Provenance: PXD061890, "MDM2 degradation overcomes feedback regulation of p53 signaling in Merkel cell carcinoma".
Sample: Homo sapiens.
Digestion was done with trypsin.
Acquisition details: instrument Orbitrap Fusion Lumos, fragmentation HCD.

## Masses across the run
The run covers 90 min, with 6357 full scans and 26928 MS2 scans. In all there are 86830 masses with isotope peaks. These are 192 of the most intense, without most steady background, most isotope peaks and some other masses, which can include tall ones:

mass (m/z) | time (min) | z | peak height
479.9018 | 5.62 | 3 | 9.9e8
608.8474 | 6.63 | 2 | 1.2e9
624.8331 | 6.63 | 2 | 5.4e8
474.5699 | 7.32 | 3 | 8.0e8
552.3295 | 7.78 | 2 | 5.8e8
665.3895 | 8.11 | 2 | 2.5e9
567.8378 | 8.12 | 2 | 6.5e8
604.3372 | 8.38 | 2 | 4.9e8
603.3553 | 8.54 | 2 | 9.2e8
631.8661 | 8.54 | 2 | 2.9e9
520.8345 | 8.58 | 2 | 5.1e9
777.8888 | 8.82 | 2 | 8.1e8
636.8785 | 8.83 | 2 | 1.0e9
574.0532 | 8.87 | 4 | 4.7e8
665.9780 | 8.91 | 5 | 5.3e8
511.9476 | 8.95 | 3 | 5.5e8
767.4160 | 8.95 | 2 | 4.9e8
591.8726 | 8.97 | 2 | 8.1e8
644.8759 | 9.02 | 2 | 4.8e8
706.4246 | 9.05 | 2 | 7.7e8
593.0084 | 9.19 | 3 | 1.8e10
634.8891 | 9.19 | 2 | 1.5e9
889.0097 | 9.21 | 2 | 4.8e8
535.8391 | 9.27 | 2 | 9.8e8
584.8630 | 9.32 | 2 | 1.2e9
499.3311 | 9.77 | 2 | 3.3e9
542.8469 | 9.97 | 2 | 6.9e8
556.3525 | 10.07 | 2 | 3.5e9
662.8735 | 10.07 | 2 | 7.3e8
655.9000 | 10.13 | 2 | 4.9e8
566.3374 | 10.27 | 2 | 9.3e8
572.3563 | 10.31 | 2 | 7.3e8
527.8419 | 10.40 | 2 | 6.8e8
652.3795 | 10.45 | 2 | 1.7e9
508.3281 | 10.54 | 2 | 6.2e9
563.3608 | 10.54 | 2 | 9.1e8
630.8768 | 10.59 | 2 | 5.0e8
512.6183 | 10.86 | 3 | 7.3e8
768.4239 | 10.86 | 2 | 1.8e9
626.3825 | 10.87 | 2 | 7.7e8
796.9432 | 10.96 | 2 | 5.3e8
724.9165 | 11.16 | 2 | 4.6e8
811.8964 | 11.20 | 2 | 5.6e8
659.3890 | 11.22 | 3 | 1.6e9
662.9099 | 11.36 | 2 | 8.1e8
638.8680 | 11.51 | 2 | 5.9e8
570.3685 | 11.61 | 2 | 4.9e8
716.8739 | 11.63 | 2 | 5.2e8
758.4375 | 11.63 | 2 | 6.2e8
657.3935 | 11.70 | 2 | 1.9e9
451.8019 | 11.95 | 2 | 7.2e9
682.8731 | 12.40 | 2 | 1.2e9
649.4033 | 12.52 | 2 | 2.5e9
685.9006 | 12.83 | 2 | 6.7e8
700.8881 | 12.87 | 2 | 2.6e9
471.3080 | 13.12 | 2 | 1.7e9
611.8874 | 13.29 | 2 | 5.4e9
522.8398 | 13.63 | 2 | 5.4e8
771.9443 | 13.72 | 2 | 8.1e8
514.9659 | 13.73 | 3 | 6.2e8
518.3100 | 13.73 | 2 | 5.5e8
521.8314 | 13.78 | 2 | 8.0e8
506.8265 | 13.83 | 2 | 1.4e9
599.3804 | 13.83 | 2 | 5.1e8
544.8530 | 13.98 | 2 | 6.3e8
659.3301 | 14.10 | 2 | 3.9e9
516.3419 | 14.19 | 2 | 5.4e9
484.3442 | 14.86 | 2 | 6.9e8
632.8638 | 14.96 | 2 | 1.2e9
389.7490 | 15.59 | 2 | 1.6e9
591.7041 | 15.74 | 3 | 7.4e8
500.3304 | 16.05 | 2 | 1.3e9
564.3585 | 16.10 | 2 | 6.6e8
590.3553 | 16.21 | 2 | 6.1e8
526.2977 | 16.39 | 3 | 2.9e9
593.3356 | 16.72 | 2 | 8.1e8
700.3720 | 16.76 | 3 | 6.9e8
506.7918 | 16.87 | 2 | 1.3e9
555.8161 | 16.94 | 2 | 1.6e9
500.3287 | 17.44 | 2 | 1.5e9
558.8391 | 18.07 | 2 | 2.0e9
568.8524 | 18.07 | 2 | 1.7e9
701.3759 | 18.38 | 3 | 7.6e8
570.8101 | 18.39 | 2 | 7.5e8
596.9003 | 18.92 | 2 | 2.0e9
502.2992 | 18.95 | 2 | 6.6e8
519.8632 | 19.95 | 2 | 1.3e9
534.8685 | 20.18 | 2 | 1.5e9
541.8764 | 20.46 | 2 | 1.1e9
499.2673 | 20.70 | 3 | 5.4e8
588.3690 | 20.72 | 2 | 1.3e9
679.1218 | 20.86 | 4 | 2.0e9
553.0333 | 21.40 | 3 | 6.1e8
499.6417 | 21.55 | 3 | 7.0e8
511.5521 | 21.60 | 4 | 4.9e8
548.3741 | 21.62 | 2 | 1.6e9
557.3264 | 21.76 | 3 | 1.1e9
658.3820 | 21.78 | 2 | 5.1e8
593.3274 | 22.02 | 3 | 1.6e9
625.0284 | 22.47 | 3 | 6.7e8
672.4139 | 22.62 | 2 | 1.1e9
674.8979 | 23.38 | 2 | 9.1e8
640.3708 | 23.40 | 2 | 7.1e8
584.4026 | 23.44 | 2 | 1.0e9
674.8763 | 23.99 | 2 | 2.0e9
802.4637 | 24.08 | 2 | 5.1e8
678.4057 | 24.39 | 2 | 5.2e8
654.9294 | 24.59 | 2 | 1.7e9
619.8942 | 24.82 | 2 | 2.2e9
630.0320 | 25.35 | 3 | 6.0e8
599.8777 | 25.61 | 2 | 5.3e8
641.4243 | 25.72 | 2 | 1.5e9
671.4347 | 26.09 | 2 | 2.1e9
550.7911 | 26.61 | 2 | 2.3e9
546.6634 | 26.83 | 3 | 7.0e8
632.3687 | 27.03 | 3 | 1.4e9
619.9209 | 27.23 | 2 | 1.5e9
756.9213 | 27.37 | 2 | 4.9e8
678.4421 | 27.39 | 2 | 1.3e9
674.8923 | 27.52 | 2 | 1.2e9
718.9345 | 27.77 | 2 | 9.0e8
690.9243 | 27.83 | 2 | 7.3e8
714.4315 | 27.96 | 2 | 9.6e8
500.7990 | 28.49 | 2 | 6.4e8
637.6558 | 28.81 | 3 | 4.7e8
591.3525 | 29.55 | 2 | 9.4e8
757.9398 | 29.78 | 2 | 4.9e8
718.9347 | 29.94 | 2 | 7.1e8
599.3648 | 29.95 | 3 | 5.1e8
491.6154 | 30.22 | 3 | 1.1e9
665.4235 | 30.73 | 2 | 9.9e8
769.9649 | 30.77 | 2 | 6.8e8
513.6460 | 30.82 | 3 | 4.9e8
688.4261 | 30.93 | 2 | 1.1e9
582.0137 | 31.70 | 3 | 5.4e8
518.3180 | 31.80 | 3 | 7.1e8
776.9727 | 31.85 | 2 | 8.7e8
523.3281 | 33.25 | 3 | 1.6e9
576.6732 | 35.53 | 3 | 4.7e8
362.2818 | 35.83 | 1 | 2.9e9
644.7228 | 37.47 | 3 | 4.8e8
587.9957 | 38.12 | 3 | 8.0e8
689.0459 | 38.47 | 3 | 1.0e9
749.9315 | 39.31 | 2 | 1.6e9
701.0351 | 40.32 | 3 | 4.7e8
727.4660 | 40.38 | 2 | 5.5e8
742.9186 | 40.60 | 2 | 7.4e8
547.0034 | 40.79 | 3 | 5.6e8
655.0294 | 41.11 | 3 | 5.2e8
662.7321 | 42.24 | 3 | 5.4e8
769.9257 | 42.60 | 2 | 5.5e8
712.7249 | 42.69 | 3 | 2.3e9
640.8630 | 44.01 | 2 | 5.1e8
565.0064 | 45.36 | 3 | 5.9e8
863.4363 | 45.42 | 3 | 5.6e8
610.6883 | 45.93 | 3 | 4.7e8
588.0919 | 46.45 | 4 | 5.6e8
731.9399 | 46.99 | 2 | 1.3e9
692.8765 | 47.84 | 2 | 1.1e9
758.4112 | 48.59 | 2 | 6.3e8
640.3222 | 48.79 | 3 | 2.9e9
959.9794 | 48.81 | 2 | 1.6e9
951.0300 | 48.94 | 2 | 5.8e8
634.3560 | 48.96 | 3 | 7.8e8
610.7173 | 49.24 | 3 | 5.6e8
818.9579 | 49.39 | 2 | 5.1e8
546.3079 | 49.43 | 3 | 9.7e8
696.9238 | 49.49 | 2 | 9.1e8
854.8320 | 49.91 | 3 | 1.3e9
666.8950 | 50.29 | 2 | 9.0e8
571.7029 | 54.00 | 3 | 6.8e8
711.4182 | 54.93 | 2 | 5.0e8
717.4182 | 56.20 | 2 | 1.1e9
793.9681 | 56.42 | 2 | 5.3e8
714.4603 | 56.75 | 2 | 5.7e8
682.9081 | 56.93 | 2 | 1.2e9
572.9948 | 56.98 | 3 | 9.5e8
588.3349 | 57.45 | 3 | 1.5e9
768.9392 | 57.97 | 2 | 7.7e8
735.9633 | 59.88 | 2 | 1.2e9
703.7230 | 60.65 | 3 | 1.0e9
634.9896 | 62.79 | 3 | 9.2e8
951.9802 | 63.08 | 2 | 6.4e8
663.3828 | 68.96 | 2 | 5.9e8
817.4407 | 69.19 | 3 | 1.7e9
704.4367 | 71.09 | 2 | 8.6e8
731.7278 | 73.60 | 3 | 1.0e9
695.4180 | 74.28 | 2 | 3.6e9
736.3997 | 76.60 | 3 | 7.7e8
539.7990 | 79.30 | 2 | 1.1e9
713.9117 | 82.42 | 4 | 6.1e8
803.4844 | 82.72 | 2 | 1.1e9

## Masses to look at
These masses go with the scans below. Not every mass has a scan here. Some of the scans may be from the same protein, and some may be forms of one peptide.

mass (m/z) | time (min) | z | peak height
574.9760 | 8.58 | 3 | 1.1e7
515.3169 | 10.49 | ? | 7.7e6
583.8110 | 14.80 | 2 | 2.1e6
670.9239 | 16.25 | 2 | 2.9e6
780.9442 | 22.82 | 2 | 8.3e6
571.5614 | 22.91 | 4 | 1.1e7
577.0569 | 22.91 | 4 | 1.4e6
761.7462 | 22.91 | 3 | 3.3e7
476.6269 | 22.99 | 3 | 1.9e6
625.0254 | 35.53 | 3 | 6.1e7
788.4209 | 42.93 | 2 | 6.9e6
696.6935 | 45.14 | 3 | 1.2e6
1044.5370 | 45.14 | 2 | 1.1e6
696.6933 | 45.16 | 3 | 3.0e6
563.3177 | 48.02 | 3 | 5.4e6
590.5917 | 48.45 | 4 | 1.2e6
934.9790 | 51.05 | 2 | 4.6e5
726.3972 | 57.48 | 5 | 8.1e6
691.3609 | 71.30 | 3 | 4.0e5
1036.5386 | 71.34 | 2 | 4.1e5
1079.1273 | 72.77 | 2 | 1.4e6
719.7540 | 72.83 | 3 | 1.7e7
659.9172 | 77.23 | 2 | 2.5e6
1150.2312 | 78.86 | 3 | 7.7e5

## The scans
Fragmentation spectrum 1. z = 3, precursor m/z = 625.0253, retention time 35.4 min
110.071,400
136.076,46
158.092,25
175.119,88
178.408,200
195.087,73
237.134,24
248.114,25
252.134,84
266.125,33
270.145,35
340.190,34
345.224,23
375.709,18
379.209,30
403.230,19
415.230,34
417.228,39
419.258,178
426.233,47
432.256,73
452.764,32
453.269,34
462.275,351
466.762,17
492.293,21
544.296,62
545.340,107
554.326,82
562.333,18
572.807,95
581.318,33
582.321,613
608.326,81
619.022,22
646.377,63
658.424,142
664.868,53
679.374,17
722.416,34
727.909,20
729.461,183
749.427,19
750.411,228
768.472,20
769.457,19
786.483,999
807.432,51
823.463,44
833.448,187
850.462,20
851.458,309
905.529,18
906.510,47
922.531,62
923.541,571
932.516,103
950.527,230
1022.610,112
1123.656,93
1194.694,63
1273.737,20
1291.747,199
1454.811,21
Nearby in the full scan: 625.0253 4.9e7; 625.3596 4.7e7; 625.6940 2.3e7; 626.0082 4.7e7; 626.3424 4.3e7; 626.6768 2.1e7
Peptide call: [TMTpro]-NYPATVHGALLSGLR (confident, 99%)
Source protein: Lysine-specific histone demethylase 1A (KDM1A, O60341)
Assigned peaks: 110.071 Imm-H; 136.076 Imm-Y; 158.092 y1-17; 175.119 y1; 195.087 internal-HG; 237.134 internal-VH; 252.134 internal-PAT-18; 266.125 internal-HGA; 270.145 internal-PAT; 345.224 y3; 379.209 internal-HGAL; 415.230 y4-17; 419.258 b1; 432.256 y4; 453.269 y9-18^2+; 462.275 y9^2+; 544.296 b7^2+; 545.340 y5; 554.326 a2; 562.333 y11^2+; 572.807 b8^2+; 582.321 b2; 608.326 b9^2+; 619.022 precursor-18^3+; 646.377 y13^2+; 658.424 y6; 664.868 b10^2+; 679.374 b3; 722.416 a4; 727.909 y14^2+; 729.461 y7; 750.411 b4; 768.472 y8-18; 769.457 y8-17; 786.483 y8; 823.463 a5; 833.448 b5-18; 851.458 b5; 905.529 y9-18; 906.510 y9-17; 922.531 a6; 923.541 y9; 932.516 b6-18; 950.527 b6; 1022.610 y10; 1123.656 y11; 1194.694 y12; 1273.737 y13-18; 1291.747 y13; 1454.811 y14

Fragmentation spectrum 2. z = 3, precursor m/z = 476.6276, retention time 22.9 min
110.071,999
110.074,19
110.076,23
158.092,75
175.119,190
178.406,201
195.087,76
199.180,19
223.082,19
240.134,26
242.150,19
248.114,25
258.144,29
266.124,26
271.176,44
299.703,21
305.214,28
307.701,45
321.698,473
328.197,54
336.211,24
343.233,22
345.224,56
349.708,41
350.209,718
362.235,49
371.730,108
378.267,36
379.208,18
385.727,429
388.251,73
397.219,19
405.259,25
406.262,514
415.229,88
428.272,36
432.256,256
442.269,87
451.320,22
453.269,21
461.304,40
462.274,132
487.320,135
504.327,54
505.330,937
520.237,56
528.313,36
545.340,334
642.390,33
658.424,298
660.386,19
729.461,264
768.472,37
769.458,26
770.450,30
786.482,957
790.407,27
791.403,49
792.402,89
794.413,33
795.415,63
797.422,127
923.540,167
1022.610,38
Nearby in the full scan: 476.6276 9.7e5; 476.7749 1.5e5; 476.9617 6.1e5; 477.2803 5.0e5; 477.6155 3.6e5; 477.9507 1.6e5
Compared with scan 1, the neutral mass is about 445.19 Da lighter. The peaks in common include that scan's y4, y5, y6, y7, y8, y9, y9^2+ and y10. Shifted by that mass, divided by the ion's charge: that scan's b5 to 406.262 (b1 here), b6 to 505.330 (b2 here), b7^2+ to 321.698 (b3^2+ here), b8^2+ to 350.209 (b4^2+ here), b9^2+ to 385.727 (b5^2+ here).
Peptide call: [TMTpro]-TVHGALLSGLR (confident, 99%)
Source protein: Lysine-specific histone demethylase 1A (KDM1A, O60341)
Assigned peaks: 110.071 Imm-H; 158.092 y1-17; 175.119 y1; 195.087 internal-HG; 240.134 internal-LSG-18; 242.150 internal-GAL; 258.144 internal-LSG; 266.124 internal-HGA; 271.176 y2-17; 305.214 whole tag; 321.698 b3^2+; 328.197 y3-17; 345.224 y3; 350.209 b4^2+; 378.267 a1; 379.208 internal-HGAL; 385.727 b5^2+; 406.262 b1; 415.229 y4-17; 432.256 y4; 442.269 b6^2+; 453.269 y9-18^2+; 462.274 y9^2+; 487.320 b2-18; 505.330 b2; 528.313 y5-17; 545.340 y5; 642.390 b3; 658.424 y6; 729.461 y7; 768.472 y8-18; 769.458 y8-17; 770.450 b5; 786.482 y8; 923.540 y9; 1022.610 y10

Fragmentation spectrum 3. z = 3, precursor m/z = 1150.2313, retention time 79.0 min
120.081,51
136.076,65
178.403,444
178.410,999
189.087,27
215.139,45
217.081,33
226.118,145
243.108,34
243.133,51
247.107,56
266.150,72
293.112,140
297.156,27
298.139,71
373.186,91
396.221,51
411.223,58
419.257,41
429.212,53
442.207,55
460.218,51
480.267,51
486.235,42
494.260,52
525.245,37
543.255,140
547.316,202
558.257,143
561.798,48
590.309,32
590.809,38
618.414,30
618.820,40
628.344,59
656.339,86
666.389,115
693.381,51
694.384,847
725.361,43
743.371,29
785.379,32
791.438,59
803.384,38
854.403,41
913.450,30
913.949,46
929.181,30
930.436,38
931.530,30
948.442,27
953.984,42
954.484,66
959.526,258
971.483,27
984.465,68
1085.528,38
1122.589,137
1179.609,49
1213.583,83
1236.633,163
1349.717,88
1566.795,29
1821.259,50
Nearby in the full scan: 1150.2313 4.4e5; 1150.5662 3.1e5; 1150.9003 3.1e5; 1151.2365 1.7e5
Peptide call: no reliable match

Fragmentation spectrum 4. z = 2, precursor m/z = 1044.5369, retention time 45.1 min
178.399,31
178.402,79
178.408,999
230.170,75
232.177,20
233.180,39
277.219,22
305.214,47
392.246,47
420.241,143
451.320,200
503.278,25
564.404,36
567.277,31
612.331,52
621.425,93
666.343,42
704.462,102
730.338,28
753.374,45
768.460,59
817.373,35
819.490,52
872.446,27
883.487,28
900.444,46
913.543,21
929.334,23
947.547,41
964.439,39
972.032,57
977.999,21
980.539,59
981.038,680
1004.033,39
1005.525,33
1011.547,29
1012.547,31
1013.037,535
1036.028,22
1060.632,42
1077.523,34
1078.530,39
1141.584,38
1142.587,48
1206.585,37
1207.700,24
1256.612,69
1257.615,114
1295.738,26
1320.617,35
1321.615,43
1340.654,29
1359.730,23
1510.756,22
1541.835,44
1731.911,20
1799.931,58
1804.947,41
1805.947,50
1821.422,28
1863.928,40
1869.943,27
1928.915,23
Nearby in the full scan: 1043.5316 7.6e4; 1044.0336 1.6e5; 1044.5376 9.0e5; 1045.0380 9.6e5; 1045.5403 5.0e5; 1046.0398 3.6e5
Peptide call: [TMTpro]-DM[Oxidation]YSFLQDM[Oxidation]GLK[TMTpro] (confident, 99%)
Source protein: Alpha-2-macroglobulin (A2M, Q7SIH1, Bos taurus), a common contaminant
Assigned peaks: 305.214 whole tag; 392.246 a1; 420.241 b1; 451.320 y1; 503.278 b2-64; 564.404 y2; 567.277 b2; 621.425 y3; 666.343 b3-64; 704.462 y4-64; 730.338 b3; 753.374 b4-64; 768.460 y4; 817.373 b4; 819.490 y5-64; 883.487 y5; 900.444 b5-64; 947.547 y6-64; 964.439 b5; 1011.547 y6; 1012.547 y6 isotope; 1036.028 precursor-17^2+; 1060.632 y7-64; 1077.523 b6; 1078.530 b6 isotope; 1141.584 b7-64; 1142.587 b7-64 isotope; 1207.700 y8-64; 1256.612 b8-64; 1320.617 b8; 1321.615 b8 isotope

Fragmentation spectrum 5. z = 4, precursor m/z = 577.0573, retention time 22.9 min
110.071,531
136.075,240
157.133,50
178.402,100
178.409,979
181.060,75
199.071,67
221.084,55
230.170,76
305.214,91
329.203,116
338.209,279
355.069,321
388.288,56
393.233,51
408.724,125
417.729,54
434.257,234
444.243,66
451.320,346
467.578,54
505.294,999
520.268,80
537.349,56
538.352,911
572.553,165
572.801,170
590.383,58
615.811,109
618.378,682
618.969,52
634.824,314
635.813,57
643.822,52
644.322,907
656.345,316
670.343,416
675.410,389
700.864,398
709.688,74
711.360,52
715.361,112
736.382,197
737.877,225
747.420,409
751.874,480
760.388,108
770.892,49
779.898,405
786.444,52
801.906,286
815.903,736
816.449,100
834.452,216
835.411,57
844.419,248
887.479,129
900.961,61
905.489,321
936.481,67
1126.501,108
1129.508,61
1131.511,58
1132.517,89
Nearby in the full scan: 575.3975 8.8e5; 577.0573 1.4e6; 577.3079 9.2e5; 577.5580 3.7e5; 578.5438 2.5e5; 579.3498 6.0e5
Peptide call: not identified

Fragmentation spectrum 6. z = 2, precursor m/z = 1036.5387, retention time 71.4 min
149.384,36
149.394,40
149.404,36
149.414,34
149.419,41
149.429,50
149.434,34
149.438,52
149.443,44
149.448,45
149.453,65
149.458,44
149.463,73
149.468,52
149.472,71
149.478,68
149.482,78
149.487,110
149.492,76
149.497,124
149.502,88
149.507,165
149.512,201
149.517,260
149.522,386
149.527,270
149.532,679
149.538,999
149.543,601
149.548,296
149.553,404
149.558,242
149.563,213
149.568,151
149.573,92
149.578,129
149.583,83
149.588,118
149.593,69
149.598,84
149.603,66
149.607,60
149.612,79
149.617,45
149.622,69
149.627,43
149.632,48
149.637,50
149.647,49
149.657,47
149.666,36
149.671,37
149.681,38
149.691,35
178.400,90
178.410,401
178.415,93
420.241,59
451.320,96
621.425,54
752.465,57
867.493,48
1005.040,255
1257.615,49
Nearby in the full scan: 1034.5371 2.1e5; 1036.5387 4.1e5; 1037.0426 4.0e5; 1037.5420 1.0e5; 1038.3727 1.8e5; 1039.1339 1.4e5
Compared with scan 4, this peptide measures about 16.00 Da lighter. Recurring here: scan 4's b1, y1 and y3. Moved by the same mass: that scan's y4 to 752.465, y5 to 867.493.
Peptide call: [TMTpro]-DM[Oxidation]YSFLQDMGLK[TMTpro] (fairly confident, 90%)
Source protein: Alpha-2-macroglobulin (A2M, Q7SIH1, Bos taurus), a common contaminant
Assigned peaks: 420.241 b1; 451.320 y1; 621.425 y3; 752.465 y4; 867.493 y5

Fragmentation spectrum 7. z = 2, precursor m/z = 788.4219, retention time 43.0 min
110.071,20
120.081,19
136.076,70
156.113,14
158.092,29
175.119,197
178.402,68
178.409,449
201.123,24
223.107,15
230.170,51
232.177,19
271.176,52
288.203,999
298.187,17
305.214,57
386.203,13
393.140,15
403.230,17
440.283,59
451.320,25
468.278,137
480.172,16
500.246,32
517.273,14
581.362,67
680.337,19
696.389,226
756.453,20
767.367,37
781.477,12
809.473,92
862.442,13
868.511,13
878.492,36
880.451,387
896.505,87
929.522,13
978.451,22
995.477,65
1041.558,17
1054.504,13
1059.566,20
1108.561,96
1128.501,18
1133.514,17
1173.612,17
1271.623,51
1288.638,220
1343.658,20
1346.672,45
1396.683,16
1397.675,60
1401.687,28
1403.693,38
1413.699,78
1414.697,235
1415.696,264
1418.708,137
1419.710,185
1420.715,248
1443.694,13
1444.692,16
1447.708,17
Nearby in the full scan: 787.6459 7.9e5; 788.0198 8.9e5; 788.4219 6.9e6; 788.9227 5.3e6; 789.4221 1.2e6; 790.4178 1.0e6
Peptide call: [TMTpro]-YLDLSYNDIR (confident, 99%)
Source protein: Volume-regulated anion channel subunit LRRC8C (LRRC8C, Q8TDW0)
Assigned peaks: 136.076 Imm-Y; 158.092 y1-17; 175.119 y1; 201.123 internal-LS; 271.176 y2-17; 288.203 y2; 305.214 whole tag; 386.203 y3-17; 393.140 internal-YND; 403.230 y3; 440.283 a1; 468.278 b1; 480.172 internal-SYND; 500.246 y4-17; 517.273 y4; 581.362 b2; 680.337 y5; 696.389 b3; 767.367 y6; 781.477 a4; 809.473 b4; 862.442 y7-18; 868.511 a5; 878.492 b5-18; 880.451 y7; 896.505 b5; 978.451 y8-17; 995.477 y8; 1041.558 b6-18; 1059.566 b6; 1108.561 y9; 1173.612 b7; 1288.638 b8

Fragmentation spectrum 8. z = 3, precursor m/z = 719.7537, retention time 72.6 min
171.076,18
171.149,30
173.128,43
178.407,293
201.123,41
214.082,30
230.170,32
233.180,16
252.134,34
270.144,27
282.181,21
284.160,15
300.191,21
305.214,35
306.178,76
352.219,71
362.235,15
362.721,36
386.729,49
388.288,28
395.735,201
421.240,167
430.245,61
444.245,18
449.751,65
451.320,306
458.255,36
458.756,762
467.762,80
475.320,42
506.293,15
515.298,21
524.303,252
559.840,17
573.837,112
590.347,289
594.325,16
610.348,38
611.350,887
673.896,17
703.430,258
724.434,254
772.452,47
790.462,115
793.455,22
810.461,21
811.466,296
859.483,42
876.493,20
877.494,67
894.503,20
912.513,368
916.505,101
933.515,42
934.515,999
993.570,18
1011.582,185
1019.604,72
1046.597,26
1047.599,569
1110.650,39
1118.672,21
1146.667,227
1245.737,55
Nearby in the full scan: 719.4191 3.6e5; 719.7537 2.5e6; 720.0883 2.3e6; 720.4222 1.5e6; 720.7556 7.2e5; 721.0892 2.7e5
Peptide call: [TMTpro]-GLDLSSGLVVTSLC[Carbamidomethyl]K[TMTpro] (confident, 99%)
Source protein: ADP-ribosylation factor-like protein 2-binding protein (ARL2BP, Q9Y2Y0)
Assigned peaks: 173.128 internal-LS-28; 201.123 internal-LS; 282.181 internal-VVT-18; 300.191 internal-VVT; 305.214 whole tag; 306.178 y2^2+; 362.235 b1; 362.721 y3^2+; 451.320 y1; 475.320 b2; 506.293 y6^2+; 590.347 b3; 594.325 y2-17; 611.350 y2; 703.430 b4; 724.434 y3; 772.452 b5-18; 790.462 b5; 793.455 y4-18; 811.466 y4; 859.483 b6-18; 877.494 b6; 894.503 y5-18; 912.513 y5; 916.505 b7-18; 934.515 b7; 993.570 y6-18; 1011.582 y6; 1019.604 a8; 1047.599 b8; 1110.650 y7; 1118.672 a9; 1146.667 b9; 1245.737 b10

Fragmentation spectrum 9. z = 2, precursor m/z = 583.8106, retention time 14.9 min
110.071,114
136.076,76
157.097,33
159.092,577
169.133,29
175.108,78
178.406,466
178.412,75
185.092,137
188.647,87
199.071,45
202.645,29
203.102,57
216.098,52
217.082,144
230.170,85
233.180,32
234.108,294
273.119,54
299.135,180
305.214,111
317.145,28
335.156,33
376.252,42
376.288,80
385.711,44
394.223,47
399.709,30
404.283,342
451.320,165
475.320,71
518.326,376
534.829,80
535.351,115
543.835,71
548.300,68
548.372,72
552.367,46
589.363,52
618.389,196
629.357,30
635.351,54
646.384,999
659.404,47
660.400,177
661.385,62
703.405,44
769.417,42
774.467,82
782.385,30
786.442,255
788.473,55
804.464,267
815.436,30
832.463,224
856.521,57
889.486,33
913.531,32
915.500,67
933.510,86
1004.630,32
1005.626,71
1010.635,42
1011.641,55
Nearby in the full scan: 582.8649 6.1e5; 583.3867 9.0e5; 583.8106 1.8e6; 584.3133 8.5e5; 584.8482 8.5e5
Peptide call: [TMTpro]-VNQWTTN (fairly confident, 95%)
Source protein: Dynein light chain Tctex-type 1 (DYNLT1, P63172)
Assigned peaks: 159.092 Imm-W; 175.108 internal-TT-28; 185.092 internal-TT-18; 203.102 internal-TT; 216.098 y2-18; 217.082 y2-17; 234.108 y2; 305.214 whole tag; 317.145 y3-18; 335.156 y3; 376.288 a1; 404.283 b1; 518.326 b2; 618.389 a3; 629.357 b3-17; 646.384 b3; 804.464 a4; 815.436 b4-17; 832.463 b4; 915.500 b5-18; 933.510 b5

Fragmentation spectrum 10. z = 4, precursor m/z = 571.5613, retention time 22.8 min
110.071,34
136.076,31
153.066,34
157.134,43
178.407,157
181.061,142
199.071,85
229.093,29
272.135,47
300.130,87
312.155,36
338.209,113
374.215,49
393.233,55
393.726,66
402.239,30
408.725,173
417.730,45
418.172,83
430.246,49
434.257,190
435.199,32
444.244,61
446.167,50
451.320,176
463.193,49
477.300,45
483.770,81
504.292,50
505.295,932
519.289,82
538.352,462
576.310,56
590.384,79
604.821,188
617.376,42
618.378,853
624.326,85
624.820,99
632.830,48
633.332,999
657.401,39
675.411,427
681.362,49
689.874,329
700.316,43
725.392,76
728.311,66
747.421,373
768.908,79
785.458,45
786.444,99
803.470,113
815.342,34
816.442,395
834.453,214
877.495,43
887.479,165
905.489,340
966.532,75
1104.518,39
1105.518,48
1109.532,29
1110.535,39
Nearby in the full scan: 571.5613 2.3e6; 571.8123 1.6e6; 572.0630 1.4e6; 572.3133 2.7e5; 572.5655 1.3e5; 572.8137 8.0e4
Peptide call: [TMTpro]-EAIESAIGGNAYQHSK[TMTpro] (confident, 99%)
Source protein: Dynein light chain Tctex-type 1 (DYNLT1, P63172)
Assigned peaks: 110.071 Imm-H; 136.076 Imm-Y; 229.093 internal-GGN; 300.130 internal-GGNA; 338.209 y3^2+; 393.233 y4-18^2+; 393.726 y4-17^2+; 402.239 y4^2+; 434.257 b1; 451.320 y1; 477.300 a2; 483.770 y5^2+; 505.295 b2; 519.289 y6^2+; 538.352 y2; 576.310 y7^2+; 590.384 a3; 604.821 y8^2+; 618.378 b3; 624.326 y9-18^2+; 624.820 y9-17^2+; 633.332 y9^2+; 657.401 y3-18; 675.411 y3; 681.362 y10-17^2+; 689.874 y10^2+; 725.392 y11^2+; 747.421 b4; 768.908 y12^2+; 785.458 y4-18; 786.444 y4-17; 803.470 y4; 816.442 b5-18; 834.453 b5; 877.495 a6; 887.479 b6-18; 905.489 b6; 966.532 y5

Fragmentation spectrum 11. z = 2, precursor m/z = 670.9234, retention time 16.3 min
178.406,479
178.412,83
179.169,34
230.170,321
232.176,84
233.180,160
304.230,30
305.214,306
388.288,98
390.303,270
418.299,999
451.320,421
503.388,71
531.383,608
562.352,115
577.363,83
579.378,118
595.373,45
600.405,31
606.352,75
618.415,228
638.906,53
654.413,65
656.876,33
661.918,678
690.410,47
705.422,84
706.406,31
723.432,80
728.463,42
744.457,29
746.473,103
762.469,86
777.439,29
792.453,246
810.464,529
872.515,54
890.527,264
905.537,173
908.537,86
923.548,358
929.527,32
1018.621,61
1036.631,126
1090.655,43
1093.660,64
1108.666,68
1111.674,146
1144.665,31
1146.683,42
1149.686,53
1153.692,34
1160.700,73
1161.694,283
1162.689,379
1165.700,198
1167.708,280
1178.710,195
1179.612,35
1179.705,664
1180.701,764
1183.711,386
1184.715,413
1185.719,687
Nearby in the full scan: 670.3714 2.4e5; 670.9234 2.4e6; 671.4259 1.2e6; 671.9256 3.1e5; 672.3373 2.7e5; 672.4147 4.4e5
Peptide call: [TMTpro]-LLSSGQK[TMTpro] (confident, 98%)
Source protein: Isoform 2 of Serine/threonine-protein phosphatase 6 regulatory ankyrin repeat subunit B (ANKRD44, Q8N8A2-2) (or a close relative)
Assigned peaks: 305.214 whole tag; 390.303 a1; 418.299 b1; 451.320 y1; 503.388 a2; 531.383 b2; 562.352 y2-17; 579.378 y2; 600.405 b3-18; 618.415 b3; 661.918 precursor-18^2+; 705.422 y4-18; 706.406 y4-17; 723.432 y4; 744.457 b5-18; 762.469 b5; 792.453 y5-18; 810.464 y5; 872.515 b6-18; 890.527 b6; 905.537 y6-18; 923.548 y6

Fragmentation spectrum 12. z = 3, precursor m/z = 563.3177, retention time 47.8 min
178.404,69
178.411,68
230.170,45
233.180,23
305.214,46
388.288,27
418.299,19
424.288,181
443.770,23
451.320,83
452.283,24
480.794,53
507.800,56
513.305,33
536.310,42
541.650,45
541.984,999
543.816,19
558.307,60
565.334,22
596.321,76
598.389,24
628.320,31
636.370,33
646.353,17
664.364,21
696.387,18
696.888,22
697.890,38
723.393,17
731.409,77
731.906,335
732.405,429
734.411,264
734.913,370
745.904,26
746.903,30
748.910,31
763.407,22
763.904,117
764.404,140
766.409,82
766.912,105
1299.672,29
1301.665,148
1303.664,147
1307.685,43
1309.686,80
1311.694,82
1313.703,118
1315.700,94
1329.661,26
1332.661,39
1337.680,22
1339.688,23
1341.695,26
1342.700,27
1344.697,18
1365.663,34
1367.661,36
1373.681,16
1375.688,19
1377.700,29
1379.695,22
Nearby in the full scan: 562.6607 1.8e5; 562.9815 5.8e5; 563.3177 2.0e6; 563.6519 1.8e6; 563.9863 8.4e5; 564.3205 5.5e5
Peptide call: none found

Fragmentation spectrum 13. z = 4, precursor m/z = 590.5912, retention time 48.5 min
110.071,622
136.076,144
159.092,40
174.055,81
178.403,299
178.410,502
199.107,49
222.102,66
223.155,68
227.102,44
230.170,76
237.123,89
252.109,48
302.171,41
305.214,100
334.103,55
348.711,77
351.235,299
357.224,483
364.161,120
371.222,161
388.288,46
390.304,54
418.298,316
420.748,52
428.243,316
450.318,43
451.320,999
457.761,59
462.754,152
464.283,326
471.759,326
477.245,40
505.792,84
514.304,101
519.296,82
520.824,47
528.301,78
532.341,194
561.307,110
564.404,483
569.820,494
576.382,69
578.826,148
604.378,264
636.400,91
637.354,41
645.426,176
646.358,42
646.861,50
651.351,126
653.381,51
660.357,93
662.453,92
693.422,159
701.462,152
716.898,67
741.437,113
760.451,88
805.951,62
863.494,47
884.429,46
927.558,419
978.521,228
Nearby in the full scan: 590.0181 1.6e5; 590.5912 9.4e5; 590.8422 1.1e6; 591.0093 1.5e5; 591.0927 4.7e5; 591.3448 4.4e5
Peptide call: [TMTpro]-LWHNSITYIPEHIK[TMTpro] (confident, 99%)
Source protein: Volume-regulated anion channel subunit LRRC8C (LRRC8C, Q8TDW0)
Assigned peaks: 110.071 Imm-H; 136.076 Imm-Y; 159.092 Imm-W; 199.107 internal-PE-28; 227.102 internal-PE; 252.109 internal-HN; 302.171 internal-SIT; 305.214 whole tag; 351.235 y3^2+; 364.161 internal-PEH; 371.222 b3^2+; 390.304 a1; 418.298 b1; 428.243 b4^2+; 451.320 y1; 462.754 b5-18^2+; 464.283 y5^2+; 471.759 b5^2+; 477.245 internal-IPEH; 519.296 b6-18^2+; 520.824 y6^2+; 528.301 b6^2+; 564.404 y2; 569.820 b7-18^2+; 576.382 a2; 578.826 b7^2+; 604.378 b2; 651.351 b8-18^2+; 660.357 b8^2+; 701.462 y3; 716.898 b9^2+; 741.437 b3; 927.558 y5

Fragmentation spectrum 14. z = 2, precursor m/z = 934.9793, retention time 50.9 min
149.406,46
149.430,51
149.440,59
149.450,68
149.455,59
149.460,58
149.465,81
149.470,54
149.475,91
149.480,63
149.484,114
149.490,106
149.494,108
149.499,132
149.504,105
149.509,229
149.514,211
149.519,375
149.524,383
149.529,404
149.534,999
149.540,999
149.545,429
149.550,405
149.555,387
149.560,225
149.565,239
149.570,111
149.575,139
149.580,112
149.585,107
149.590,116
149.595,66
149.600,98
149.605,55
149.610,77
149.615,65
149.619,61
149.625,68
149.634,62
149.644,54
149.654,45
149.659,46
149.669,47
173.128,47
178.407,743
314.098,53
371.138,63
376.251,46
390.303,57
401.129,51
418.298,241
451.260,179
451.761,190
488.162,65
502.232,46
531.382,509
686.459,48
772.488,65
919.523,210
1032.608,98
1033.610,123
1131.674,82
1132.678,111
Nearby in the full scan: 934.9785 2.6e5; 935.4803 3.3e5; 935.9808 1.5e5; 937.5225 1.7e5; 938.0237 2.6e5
Peptide call: [TMTpro]-ILPGSM[Oxidation]IVSSDDTVD (leaning, 65%)
Source protein: Lariat debranching enzyme (DBR1, Q9UK59), if the peptide is right
Assigned peaks: 390.303 a1; 418.298 b1; 531.382 b2; 772.488 b5; 919.523 b6; 1032.608 b7; 1033.610 b7 isotope; 1131.674 b8; 1132.678 b8 isotope

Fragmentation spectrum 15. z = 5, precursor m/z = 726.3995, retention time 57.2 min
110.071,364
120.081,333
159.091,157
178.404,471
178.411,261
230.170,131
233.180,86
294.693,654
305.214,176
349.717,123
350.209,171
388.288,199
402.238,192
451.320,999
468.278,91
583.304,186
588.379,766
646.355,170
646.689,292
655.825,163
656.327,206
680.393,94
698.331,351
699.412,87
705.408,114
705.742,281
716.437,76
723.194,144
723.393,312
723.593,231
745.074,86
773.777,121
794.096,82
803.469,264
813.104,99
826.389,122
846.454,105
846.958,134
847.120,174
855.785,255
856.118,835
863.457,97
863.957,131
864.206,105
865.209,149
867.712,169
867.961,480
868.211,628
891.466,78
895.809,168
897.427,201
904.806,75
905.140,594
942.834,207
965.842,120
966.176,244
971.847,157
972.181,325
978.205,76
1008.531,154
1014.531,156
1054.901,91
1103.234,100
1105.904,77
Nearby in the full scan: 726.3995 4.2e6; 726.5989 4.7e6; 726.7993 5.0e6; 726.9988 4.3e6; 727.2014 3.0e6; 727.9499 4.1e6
Peptide call: [TMTpro]-YDDQAWARPPK[TMTpro]PPTFGEFLSQHK[TMTpro] (confident, 99%)
Source protein: Coiled-coil domain-containing protein 9 (CCDC9, Q9Y3X0)
Assigned peaks: 110.071 Imm-H; 120.081 Imm-F; 159.091 Imm-W; 294.693 y2^2+; 305.214 whole tag; 350.209 y3-17^2+; 402.238 y4^2+; 451.320 y1; 468.278 b1; 583.304 b2; 588.379 y2; 646.355 b11^3+; 646.689 b11^3+ isotope; 655.825 b8^2+; 656.327 b8^2+ isotope; 698.331 b3; 699.412 y3-17; 716.437 y3; 803.469 y4; 826.389 b4; 846.454 y12^2+; 846.958 y12^2+ isotope; 855.785 b17^3+; 897.427 b5; 904.806 b18^3+

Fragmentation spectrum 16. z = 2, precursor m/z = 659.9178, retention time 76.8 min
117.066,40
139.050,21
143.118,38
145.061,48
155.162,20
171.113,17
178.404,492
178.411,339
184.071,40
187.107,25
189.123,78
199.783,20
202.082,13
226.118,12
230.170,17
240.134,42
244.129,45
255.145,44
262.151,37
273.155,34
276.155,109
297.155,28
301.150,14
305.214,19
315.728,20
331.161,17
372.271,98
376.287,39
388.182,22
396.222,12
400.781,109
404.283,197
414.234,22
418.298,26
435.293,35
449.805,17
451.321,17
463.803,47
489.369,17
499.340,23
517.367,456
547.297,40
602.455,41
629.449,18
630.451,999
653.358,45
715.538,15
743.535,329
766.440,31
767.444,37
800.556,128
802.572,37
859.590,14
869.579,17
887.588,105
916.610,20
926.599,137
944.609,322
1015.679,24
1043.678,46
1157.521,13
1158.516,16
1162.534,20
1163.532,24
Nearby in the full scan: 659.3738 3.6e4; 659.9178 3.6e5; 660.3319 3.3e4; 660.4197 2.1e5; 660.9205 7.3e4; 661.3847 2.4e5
Peptide call: [TMTpro]-VIIIGSGVSGL (confident, 99%)
Source protein: Lysine-specific histone demethylase 1A (KDM1A, O60341)
Assigned peaks: 117.066 internal-GS-28; 145.061 internal-GS; 171.113 y2-18; 184.071 internal-GSG-18; 187.107 internal-VS; 189.123 y2; 202.082 internal-GSG; 226.118 internal-SGV-18; 244.129 internal-SGV; 276.155 y3; 301.150 internal-GSGV; 305.214 whole tag; 331.161 internal-SGVS; 376.287 a1; 404.283 b1; 414.234 y5-18; 489.369 a2; 517.367 b2; 602.455 a3; 630.451 b3; 715.538 a4; 743.535 b4; 800.556 b5; 859.590 a6; 869.579 b6-18; 887.588 b6; 916.610 a7; 926.599 b7-18; 944.609 b7; 1015.679 a8; 1043.678 b8

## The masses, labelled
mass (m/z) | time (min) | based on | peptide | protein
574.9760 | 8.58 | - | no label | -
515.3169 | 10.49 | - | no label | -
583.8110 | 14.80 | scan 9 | [TMTpro]-VNQWTTN | DYNLT1
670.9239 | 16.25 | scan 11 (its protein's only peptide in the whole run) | [TMTpro]-LLSSGQK[TMTpro] | ANKRD44 (or a close relative) (rests on one peptide)
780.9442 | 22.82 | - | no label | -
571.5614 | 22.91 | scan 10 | [TMTpro]-EAIESAIGGNAYQHSK[TMTpro] | DYNLT1
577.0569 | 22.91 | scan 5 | no label | -
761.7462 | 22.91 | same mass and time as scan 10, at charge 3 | [TMTpro]-EAIESAIGGNAYQHSK[TMTpro] | DYNLT1
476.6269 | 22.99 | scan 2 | [TMTpro]-TVHGALLSGLR | KDM1A
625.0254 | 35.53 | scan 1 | [TMTpro]-NYPATVHGALLSGLR | KDM1A
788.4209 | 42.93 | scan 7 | [TMTpro]-YLDLSYNDIR | LRRC8C
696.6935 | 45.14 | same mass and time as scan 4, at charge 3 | [TMTpro]-DM[Oxidation]YSFLQDM[Oxidation]GLK[TMTpro] | A2M of Bos taurus, a contaminant
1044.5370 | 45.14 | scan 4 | [TMTpro]-DM[Oxidation]YSFLQDM[Oxidation]GLK[TMTpro] | A2M of Bos taurus, a contaminant
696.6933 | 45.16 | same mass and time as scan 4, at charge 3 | [TMTpro]-DM[Oxidation]YSFLQDM[Oxidation]GLK[TMTpro] | A2M of Bos taurus, a contaminant
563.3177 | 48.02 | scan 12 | no label | -
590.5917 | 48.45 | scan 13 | [TMTpro]-LWHNSITYIPEHIK[TMTpro] | LRRC8C
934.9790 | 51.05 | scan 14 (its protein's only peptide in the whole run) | [TMTpro]-ILPGSM[Oxidation]IVSSDDTVD (uncertain) | DBR1, if the peptide is right (rests on one peptide)
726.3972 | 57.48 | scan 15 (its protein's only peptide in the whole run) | [TMTpro]-YDDQAWARPPK[TMTpro]PPTFGEFLSQHK[TMTpro] | CCDC9 (rests on one peptide)
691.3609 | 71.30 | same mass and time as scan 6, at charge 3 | [TMTpro]-DM[Oxidation]YSFLQDMGLK[TMTpro] | A2M of Bos taurus, a contaminant
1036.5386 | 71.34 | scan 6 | [TMTpro]-DM[Oxidation]YSFLQDMGLK[TMTpro] | A2M of Bos taurus, a contaminant
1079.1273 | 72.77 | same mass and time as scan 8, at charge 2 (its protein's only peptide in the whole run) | [TMTpro]-GLDLSSGLVVTSLC[Carbamidomethyl]K[TMTpro] | ARL2BP (rests on one peptide)
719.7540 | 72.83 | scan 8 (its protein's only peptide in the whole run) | [TMTpro]-GLDLSSGLVVTSLC[Carbamidomethyl]K[TMTpro] | ARL2BP (rests on one peptide)
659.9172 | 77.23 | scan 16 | [TMTpro]-VIIIGSGVSGL | KDM1A
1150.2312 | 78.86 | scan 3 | no label | -

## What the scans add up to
- Scans 1, 2 and 16: 3 peptides of Lysine-specific histone demethylase 1A (KDM1A, O60341). These scans cover residues 281-291 and 806-820 of its 852 residues.
- Scans 7 and 13: 2 peptides of Volume-regulated anion channel subunit LRRC8C (LRRC8C, Q8TDW0). These scans cover residues 644-657 and 687-696 of its 803 residues.
- Scans 9 and 10: 2 peptides of Dynein light chain Tctex-type 1 (DYNLT1, P63172). These scans cover residues 23-45 of its 113 residues.